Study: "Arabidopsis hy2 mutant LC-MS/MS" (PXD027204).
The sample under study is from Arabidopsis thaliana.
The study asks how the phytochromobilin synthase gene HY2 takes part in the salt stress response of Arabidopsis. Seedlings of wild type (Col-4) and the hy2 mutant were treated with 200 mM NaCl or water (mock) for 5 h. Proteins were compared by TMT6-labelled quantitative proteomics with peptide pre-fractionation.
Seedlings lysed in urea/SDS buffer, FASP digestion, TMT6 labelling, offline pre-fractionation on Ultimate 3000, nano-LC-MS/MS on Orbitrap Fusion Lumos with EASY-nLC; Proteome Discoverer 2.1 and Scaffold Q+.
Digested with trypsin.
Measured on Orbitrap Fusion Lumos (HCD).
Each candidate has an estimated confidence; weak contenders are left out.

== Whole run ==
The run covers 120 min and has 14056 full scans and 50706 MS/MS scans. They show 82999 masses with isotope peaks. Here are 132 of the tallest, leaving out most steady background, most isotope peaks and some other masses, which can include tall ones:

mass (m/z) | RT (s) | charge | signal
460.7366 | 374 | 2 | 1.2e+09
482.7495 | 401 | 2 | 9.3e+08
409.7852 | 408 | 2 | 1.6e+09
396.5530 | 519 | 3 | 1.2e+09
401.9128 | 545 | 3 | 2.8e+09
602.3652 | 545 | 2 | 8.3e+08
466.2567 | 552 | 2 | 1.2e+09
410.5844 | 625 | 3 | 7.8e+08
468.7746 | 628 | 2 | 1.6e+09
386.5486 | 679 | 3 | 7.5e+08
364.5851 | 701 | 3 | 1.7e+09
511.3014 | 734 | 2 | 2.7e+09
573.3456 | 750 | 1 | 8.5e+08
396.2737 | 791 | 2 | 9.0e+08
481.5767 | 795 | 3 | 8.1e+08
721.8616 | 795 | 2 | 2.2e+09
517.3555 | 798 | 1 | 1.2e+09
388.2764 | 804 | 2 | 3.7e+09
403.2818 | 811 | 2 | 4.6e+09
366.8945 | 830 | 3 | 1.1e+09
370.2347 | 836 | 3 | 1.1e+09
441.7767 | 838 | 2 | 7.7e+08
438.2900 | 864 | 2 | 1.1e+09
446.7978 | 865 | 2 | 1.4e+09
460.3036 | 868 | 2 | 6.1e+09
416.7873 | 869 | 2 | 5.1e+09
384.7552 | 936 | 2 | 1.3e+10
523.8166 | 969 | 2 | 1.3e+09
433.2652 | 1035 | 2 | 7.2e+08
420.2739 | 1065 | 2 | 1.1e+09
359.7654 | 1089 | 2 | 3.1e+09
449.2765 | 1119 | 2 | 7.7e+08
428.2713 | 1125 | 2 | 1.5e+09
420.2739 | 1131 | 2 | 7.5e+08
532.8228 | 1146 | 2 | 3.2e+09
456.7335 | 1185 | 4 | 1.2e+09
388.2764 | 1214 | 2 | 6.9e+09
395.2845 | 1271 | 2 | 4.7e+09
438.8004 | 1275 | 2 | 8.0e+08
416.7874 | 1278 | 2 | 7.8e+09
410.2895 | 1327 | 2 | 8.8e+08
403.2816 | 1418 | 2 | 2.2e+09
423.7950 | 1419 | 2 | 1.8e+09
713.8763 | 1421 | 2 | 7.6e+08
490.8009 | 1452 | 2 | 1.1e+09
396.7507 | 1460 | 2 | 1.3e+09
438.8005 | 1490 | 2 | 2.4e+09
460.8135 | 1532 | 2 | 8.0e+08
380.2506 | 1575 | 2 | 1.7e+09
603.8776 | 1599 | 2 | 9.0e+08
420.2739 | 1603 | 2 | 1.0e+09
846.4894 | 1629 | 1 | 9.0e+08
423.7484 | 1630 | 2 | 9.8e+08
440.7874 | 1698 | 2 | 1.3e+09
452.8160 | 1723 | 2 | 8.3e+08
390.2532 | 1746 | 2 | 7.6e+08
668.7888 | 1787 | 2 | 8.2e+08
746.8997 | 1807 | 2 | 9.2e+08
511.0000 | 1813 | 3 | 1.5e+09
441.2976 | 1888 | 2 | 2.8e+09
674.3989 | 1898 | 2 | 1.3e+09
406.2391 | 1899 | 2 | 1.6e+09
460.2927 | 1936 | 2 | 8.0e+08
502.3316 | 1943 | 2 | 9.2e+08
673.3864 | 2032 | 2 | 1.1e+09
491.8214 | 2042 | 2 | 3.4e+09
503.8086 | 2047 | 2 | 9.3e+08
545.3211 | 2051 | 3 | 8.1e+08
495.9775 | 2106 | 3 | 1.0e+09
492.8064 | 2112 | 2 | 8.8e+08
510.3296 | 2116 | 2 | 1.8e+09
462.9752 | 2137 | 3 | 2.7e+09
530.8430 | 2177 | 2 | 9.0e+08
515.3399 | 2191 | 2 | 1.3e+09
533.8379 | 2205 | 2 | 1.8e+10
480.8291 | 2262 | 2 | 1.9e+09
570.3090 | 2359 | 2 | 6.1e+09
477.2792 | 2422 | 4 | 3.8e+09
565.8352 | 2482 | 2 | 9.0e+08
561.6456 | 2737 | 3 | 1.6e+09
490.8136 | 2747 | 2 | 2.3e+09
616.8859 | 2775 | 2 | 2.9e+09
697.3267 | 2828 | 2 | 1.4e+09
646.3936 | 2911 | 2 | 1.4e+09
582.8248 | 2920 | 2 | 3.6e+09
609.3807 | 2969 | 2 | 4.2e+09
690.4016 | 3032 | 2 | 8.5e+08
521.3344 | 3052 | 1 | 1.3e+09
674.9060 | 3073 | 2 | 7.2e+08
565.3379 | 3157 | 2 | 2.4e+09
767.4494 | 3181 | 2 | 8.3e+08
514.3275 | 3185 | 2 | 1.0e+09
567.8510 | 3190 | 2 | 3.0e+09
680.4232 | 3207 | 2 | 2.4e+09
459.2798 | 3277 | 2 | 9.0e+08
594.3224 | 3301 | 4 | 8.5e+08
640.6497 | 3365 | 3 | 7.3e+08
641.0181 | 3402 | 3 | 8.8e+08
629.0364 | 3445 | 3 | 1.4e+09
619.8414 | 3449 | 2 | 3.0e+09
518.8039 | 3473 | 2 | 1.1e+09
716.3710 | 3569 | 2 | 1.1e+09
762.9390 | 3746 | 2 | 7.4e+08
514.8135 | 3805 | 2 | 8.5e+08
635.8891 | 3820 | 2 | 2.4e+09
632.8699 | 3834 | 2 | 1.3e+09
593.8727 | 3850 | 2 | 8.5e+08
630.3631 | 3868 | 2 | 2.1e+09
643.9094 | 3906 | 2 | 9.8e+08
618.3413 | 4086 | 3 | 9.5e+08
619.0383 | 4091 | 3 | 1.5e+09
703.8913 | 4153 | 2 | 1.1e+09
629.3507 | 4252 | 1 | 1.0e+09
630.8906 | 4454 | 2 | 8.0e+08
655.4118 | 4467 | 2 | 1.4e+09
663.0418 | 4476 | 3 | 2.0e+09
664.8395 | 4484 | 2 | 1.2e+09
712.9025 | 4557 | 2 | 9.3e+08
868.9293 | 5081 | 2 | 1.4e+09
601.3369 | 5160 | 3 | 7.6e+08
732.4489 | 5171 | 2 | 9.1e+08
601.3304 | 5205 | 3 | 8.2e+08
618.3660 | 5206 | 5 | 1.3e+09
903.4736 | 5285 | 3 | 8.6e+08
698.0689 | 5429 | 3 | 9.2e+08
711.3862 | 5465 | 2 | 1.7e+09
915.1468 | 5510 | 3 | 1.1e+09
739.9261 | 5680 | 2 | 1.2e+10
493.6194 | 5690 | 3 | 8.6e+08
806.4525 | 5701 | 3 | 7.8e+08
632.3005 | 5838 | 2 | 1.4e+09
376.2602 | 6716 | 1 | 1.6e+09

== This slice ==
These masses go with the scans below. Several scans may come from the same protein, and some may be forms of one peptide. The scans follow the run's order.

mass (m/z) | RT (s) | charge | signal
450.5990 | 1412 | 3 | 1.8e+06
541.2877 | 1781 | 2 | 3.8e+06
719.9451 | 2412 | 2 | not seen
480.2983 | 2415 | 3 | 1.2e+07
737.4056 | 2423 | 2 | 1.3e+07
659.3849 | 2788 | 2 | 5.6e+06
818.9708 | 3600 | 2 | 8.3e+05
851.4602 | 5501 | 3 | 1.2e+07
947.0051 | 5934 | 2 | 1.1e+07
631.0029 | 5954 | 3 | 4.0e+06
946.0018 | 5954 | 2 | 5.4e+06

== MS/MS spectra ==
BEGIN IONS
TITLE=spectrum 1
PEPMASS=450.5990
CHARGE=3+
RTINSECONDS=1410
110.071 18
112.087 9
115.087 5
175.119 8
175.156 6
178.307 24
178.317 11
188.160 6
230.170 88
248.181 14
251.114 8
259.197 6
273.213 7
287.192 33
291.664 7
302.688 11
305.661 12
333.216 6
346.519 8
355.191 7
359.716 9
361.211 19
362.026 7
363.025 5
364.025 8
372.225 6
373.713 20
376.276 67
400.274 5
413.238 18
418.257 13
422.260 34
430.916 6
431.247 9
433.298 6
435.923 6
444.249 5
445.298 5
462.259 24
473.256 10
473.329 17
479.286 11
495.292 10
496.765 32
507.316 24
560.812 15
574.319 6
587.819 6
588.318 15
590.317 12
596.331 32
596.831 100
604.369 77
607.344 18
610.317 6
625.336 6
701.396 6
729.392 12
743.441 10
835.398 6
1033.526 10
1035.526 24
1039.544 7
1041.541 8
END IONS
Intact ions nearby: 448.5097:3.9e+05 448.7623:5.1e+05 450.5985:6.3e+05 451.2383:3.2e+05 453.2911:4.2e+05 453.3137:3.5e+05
Peak assignments: 376.276 is y1, 507.316 is y2, 604.369 is y3, 302.688 is y3++, 495.292 is y6++, 361.211 is b1, 462.259 is b2, 590.317 is b3, 373.713 is b4++, 743.441 is y4-NH3, 372.225 is y4-NH3++, 444.249 is b2-H2O, 729.392 is b4-NH3, 413.238 is b5-H2O++, 333.216 is a1, 112.087 is Imm-R-NH3, 230.170 is whole tag
ID: (tmt)-MTQRPMK(tmt)
Probability: 99%
Protein: 5-methyltetrahydropteroyltriglutamate--homocysteine methyltransferase 3, chloroplastic (MS3, Q0WNZ5)

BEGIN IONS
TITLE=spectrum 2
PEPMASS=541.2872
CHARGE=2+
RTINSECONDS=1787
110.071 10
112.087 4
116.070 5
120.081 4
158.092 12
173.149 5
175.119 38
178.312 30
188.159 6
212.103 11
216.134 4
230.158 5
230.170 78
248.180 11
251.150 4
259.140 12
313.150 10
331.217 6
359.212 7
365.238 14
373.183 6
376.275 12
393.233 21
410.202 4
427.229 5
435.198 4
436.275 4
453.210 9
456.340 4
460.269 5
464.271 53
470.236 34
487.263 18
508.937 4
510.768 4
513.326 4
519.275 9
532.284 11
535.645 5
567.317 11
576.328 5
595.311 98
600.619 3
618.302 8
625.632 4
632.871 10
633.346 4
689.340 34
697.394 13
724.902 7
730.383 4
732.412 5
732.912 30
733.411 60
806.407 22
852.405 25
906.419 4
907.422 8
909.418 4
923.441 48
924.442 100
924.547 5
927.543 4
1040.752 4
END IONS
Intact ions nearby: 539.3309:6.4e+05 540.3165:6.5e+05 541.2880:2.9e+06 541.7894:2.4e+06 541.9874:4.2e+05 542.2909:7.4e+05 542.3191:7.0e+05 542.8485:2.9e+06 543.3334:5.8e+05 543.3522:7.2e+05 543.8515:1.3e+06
Peak assignments: 175.119 is y1, 487.263 is y4, 618.302 is y5, 689.340 is y6, 393.233 is b1, 464.271 is b2, 595.311 is b3, 806.407 is b5, 158.092 is y1-NH3, 259.140 is y2-NH3, 373.183 is y3-NH3, 470.236 is y4-NH3, 365.238 is a1, 436.275 is a2, 567.317 is a3, 532.284 is parent-H2O++, 313.150 is internal PNT, 112.087 is Imm-R-NH3, 230.170 is whole tag
ID: (tmt)-YAMPNTR
Probability: 98%
Protein: ATP-dependent Clp protease proteolytic subunit 6, chloroplastic (CLPP6, Q9SAA2)

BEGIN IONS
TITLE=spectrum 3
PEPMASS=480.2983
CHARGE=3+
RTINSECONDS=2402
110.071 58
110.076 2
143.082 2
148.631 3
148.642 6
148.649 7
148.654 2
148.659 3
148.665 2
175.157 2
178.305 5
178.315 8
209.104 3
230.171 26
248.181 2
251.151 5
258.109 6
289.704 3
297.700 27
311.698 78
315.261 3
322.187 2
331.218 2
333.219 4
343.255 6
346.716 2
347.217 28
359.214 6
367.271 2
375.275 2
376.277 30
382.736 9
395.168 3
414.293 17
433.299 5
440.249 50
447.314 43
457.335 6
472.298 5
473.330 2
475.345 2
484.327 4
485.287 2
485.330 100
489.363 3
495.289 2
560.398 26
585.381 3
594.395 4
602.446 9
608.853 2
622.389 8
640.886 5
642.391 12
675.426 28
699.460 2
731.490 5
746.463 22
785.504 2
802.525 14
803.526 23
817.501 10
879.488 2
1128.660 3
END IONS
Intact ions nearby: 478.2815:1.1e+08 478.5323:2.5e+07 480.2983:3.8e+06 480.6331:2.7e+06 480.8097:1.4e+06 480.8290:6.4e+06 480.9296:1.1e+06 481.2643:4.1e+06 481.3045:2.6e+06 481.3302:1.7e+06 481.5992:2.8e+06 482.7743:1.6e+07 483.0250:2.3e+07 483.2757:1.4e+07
Peak assignments: 376.277 is y1, 447.314 is y2, 560.398 is y3, 675.426 is y4, 746.463 is y5, 817.501 is y6, 343.255 is b1, 414.293 is b2, 485.330 is b3, 622.389 is b4, 311.698 is b4++, 347.217 is b5++, 382.736 is b6++, 879.488 is b7, 440.249 is b7++, 315.261 is a1, 457.335 is a3, 594.395 is a4, 143.082 is internal AA, 209.104 is internal AH, 258.109 is internal AAD, 395.168 is internal HAAD, 110.071 is Imm-H, 230.171 is whole tag
ID: (tmt)-IAAHAADLAK(tmt)
Probability: 99%
Protein: Phosphomethylpyrimidine synthase, chloroplastic (THIC, O82392)

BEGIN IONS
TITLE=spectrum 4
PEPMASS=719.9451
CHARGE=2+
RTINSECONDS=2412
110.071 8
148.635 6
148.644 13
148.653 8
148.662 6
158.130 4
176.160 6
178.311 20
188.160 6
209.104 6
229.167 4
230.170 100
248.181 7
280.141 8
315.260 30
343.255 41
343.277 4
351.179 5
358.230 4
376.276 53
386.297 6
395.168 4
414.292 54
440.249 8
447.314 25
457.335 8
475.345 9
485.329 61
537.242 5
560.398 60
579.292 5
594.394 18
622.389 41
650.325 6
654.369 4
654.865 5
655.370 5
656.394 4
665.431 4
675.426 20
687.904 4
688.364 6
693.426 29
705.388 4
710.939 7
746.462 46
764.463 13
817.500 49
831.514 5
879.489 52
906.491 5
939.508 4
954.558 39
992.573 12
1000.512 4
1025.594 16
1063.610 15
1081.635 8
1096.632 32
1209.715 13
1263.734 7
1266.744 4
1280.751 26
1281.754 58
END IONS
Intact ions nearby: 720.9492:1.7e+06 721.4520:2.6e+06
The same neutral mass as scan 3, in a different charge state and at about the same time. Recurring here: that scan's b7, b7++, y1, y2, y3, y4, y5 and y6.
Peak assignments: 376.276 is y1, 447.314 is y2, 560.398 is y3, 675.426 is y4, 746.462 is y5, 817.500 is y6, 954.558 is y7, 1025.594 is y8, 1096.632 is y9, 343.255 is b1, 414.292 is b2, 485.329 is b3, 622.389 is b4, 693.426 is b5, 764.463 is b6, 879.489 is b7, 440.249 is b7++, 992.573 is b8, 1063.610 is b9, 315.260 is a1, 386.297 is a2, 457.335 is a3, 594.394 is a4, 665.431 is a5, 710.939 is parent-H2O++, 209.104 is internal AH, 280.141 is internal AAH, 351.179 is internal AAHA, 395.168 is internal HAAD, 110.071 is Imm-H, 230.170 is whole tag
ID: (tmt)-IAAHAADLAK(tmt)
Probability: 99%
Protein: Phosphomethylpyrimidine synthase, chloroplastic (THIC, O82392)

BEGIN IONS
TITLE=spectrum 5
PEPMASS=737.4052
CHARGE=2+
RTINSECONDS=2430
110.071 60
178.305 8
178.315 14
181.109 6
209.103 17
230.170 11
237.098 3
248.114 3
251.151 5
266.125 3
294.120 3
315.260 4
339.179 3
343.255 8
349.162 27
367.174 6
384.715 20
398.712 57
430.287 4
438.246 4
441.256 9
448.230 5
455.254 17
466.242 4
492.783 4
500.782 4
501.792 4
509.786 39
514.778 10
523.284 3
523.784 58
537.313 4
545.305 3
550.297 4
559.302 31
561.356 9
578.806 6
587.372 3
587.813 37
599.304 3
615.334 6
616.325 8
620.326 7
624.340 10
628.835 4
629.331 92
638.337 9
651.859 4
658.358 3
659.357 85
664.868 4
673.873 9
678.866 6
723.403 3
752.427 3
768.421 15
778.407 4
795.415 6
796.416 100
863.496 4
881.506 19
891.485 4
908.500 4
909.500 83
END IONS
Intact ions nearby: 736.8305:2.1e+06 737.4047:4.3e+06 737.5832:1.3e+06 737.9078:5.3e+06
Peak assignments: no ion series assigned
ID: no peptide assigned

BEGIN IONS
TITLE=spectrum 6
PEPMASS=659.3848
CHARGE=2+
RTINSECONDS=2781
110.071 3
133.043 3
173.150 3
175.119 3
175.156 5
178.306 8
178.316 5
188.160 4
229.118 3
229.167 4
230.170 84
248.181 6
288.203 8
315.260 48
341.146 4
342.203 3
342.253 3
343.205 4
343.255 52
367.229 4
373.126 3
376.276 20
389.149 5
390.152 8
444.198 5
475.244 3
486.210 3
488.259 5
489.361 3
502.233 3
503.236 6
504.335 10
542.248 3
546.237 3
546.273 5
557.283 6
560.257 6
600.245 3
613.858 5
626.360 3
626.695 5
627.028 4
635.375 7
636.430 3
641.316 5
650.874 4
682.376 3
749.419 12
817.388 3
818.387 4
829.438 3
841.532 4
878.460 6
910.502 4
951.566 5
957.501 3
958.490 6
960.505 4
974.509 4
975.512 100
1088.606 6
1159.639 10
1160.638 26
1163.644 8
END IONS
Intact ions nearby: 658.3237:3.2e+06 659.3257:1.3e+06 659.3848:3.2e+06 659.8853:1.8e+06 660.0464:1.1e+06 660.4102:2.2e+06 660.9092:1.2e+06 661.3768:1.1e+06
Peak assignments: 376.276 is y1, 504.335 is y2, 635.375 is y3, 749.419 is y4, 878.460 is y5, 975.512 is y6, 488.259 is y6++, 343.255 is b1, 957.501 is y6-H2O, 958.490 is y6-NH3, 315.260 is a1, 650.874 is parent-NH3++, 341.146 is internal PEN, 600.245 is internal PENMQ, 230.170 is whole tag
ID: (tmt)-IPENMQK(tmt)
Probability: 99%
Protein: Phosphomethylpyrimidine synthase, chloroplastic (THIC, O82392)

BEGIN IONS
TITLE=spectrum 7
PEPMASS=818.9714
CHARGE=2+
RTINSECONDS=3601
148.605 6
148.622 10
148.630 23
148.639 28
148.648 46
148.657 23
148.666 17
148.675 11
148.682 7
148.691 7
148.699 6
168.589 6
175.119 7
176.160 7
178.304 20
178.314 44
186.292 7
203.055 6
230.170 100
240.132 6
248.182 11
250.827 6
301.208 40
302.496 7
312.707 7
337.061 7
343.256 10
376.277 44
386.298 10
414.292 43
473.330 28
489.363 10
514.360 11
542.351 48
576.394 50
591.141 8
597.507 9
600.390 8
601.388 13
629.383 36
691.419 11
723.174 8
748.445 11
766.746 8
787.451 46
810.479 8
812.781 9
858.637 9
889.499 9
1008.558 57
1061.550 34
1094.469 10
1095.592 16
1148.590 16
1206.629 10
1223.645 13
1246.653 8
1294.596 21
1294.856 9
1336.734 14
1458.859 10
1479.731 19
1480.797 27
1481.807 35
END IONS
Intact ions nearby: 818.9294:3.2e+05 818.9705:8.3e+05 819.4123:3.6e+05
Peak assignments: 376.277 is y1, 489.363 is y2, 576.394 is y3, 691.419 is y4, 748.445 is y5, 1008.558 is y7, 1095.592 is y8, 1223.645 is y9, 1336.734 is y10, 301.208 is b1, 414.292 is b2, 542.351 is b3, 629.383 is b4, 889.499 is b6, 1061.550 is b8, 1148.590 is b9, 1206.629 is y9-NH3, 386.298 is a2, 514.360 is a3, 601.388 is a4, 230.170 is whole tag
ID: (tmt)-ALQSPYGDSLK(tmt)
Probability: 99%
Protein: ATP-dependent Clp protease proteolytic subunit 6, chloroplastic (CLPP6, Q9SAA2)

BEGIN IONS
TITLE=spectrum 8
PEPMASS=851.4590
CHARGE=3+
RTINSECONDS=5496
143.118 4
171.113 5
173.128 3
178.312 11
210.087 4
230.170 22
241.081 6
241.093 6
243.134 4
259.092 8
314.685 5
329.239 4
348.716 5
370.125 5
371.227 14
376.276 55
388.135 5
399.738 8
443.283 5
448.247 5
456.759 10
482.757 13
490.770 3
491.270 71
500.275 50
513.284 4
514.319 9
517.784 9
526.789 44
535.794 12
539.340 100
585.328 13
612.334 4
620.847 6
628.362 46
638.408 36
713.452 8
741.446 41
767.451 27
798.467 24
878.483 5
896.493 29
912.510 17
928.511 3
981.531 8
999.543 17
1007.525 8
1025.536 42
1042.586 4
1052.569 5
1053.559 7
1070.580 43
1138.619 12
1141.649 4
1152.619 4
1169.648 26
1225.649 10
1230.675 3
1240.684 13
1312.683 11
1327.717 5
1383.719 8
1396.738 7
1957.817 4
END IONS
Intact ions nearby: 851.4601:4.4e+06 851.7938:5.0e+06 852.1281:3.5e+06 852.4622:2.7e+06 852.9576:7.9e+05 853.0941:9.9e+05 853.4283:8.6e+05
Peak assignments: 376.276 is y1, 539.340 is y2, 638.408 is y3, 767.451 is y4, 896.493 is y5, 1025.536 is y6, 1138.619 is y7, 1225.649 is y8, 1312.683 is y9, 1383.719 is y10, 329.239 is b1, 443.283 is b2, 514.319 is b3, 628.362 is b4, 741.446 is b5, 798.467 is b6, 912.510 is b7, 999.543 is b8, 1070.580 is b9, 1169.648 is b10, 1240.684 is b11, 1327.717 is b12, 878.483 is y5-H2O, 1007.525 is y6-H2O, 981.531 is b8-H2O, 1052.569 is b9-H2O, 1053.559 is b9-NH3, 1152.619 is b10-NH3, 1396.738 is b13-H2O, 713.452 is a5, 1042.586 is a9, 1141.649 is a10, 143.118 is internal IG-CO, 171.113 is internal IG, 241.081 is internal EE-H2O, 243.134 is internal IE, 259.092 is internal EE, 370.125 is internal EEE-H2O, 388.135 is internal EEE, 230.170 is whole tag
ID: (tmt)-VNANIGNSAVASSIEEEVYK(tmt)
Probability: 99%
Protein: Phosphomethylpyrimidine synthase, chloroplastic (THIC, O82392)

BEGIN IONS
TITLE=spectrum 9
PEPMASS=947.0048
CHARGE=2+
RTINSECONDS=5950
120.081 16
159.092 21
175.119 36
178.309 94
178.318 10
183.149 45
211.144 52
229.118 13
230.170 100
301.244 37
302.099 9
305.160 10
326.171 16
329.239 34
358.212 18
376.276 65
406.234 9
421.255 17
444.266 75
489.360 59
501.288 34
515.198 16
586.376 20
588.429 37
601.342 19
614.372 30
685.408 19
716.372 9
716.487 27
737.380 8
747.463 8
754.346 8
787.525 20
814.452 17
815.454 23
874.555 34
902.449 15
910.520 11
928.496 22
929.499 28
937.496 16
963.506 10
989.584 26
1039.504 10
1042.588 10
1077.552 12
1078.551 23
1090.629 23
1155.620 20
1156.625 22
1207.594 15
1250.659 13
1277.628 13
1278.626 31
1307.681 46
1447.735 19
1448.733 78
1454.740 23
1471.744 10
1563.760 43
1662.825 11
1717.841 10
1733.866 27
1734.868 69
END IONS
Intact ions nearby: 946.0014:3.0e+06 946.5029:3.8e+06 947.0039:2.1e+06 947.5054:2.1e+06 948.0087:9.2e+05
Peak assignments: 175.119 is y1, 421.255 is y3, 963.506 is y7, 1077.552 is y8, 1277.628 is y10, 1447.735 is y12, 329.239 is b1, 444.266 is b2, 501.288 is b3, 614.372 is b4, 685.408 is b5, 814.452 is b6, 928.496 is b7, 1155.620 is b9, 305.160 is y2-NH3, 301.244 is a1, 586.376 is a4, 120.081 is Imm-F, 159.092 is Imm-W, 230.170 is whole tag, 815.454 is b6 iso1, 929.499 is b7 iso1, 1078.551 is y8 iso1, 1156.625 is b9 iso1, 1278.626 is y10 iso1, 1448.733 is y12 iso1
ID: (tmt)-VDGIAENLNWEVFR selected as M+2
Probability: 99%
Protein: Phosphomethylpyrimidine synthase, chloroplastic (THIC, O82392)

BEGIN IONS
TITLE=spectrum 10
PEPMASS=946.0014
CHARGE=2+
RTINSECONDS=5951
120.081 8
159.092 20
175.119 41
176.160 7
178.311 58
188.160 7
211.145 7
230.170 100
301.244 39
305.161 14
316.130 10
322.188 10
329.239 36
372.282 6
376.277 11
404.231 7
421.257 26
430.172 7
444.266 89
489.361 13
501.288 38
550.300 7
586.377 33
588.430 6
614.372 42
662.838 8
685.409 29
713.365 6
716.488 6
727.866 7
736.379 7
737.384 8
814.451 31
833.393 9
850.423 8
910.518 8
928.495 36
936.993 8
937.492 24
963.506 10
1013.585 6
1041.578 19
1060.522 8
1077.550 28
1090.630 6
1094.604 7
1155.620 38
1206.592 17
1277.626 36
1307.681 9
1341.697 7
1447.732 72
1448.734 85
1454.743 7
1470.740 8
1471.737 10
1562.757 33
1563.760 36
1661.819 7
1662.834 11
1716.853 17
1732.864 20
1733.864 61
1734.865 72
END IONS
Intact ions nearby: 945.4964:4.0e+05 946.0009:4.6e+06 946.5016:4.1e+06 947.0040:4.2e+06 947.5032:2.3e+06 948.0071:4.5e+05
Peak assignments: 175.119 is y1, 322.188 is y2, 421.257 is y3, 550.300 is y4, 736.379 is y5, 850.423 is y6, 963.506 is y7, 1077.550 is y8, 1206.592 is y9, 1277.626 is y10, 1447.732 is y12, 1562.757 is y13, 329.239 is b1, 444.266 is b2, 501.288 is b3, 614.372 is b4, 685.409 is b5, 814.451 is b6, 928.495 is b7, 1041.578 is b8, 1155.620 is b9, 1341.697 is b10, 1470.740 is b11, 305.161 is y2-NH3, 404.231 is y3-NH3, 833.393 is y6-NH3, 1060.522 is y8-NH3, 301.244 is a1, 586.377 is a4, 1013.585 is a8, 936.993 is parent-H2O++, 937.492 is parent-NH3++, 316.130 is internal WE, 430.172 is internal NWE, 120.081 is Imm-F, 159.092 is Imm-W, 230.170 is whole tag, 1448.734 is y12 iso1, 1471.737 is b11 iso1, 1563.760 is y13 iso1
ID: (tmt)-VDGIAENLNWEVFR
Probability: 99%
Protein: Phosphomethylpyrimidine synthase, chloroplastic (THIC, O82392)

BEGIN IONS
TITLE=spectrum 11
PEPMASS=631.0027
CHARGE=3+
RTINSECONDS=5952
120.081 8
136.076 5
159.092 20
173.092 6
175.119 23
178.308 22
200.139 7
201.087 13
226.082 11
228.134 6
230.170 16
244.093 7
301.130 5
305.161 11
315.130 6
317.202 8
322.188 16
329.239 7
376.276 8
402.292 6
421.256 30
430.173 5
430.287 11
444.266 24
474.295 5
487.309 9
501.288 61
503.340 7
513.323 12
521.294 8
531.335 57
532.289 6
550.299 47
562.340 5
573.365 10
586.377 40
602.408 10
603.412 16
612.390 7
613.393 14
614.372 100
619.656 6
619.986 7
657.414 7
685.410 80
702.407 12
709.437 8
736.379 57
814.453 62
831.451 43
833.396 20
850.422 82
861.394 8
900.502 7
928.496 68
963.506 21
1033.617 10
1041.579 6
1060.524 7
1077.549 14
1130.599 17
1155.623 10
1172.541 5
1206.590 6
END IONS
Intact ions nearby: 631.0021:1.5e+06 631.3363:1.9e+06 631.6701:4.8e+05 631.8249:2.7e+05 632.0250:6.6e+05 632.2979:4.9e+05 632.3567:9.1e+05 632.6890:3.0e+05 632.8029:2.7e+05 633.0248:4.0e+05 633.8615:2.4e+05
Same neutral mass as scan 10, at another charge and at about the same time. Shared peaks include that scan's y2, y3, y4, y5, y6, y7, y8 and y9.
Peak assignments: 175.119 is y1, 322.188 is y2, 421.256 is y3, 550.299 is y4, 736.379 is y5, 850.422 is y6, 963.506 is y7, 1077.549 is y8, 1206.590 is y9, 329.239 is b1, 444.266 is b2, 501.288 is b3, 614.372 is b4, 685.410 is b5, 814.453 is b6, 928.496 is b7, 1041.579 is b8, 1155.623 is b9, 305.161 is y2-NH3, 532.289 is y4-H2O, 833.396 is y6-NH3, 1060.524 is y8-NH3, 586.377 is a4, 657.414 is a5, 900.502 is a7, 173.092 is internal AE-CO, 200.139 is internal NL-CO, 201.087 is internal AE, 226.082 is internal EN-H2O, 228.134 is internal NL, 244.093 is internal EN, 301.130 is internal NW, 315.130 is internal AEN, 430.173 is internal NWE, 120.081 is Imm-F, 159.092 is Imm-W, 230.170 is whole tag
ID: (tmt)-VDGIAENLNWEVFR
Probability: 99%
Protein: Phosphomethylpyrimidine synthase, chloroplastic (THIC, O82392)

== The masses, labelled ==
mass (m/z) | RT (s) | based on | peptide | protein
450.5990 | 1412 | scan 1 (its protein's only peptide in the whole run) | (tmt)-MTQRPMK(tmt) | MS3 (rests on one peptide)
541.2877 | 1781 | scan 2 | (tmt)-YAMPNTR | CLPP6
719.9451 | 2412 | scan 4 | (tmt)-IAAHAADLAK(tmt) | THIC
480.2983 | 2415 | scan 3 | (tmt)-IAAHAADLAK(tmt) | THIC
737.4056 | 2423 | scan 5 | unknown | -
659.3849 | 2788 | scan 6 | (tmt)-IPENMQK(tmt) | THIC
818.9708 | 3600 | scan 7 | (tmt)-ALQSPYGDSLK(tmt) | CLPP6
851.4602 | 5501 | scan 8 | (tmt)-VNANIGNSAVASSIEEEVYK(tmt) | THIC
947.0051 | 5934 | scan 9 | (tmt)-VDGIAENLNWEVFR selected as M+2 | THIC
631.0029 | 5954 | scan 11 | (tmt)-VDGIAENLNWEVFR | THIC
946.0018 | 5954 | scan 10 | (tmt)-VDGIAENLNWEVFR | THIC

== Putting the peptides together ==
- Scans 2 and 7: 2 peptides of ATP-dependent Clp protease proteolytic subunit 6, chloroplastic (CLPP6, Q9SAA2). These scans cover residues 41-51 and 190-196 of its 271 residues.
- Scans 3, 4, 6, 8, 9, 10 and 11: 4 peptides of Phosphomethylpyrimidine synthase, chloroplastic (THIC, O82392). These scans cover residues 225-244, 292-305, 432-438 and 508-517 of its 644 residues.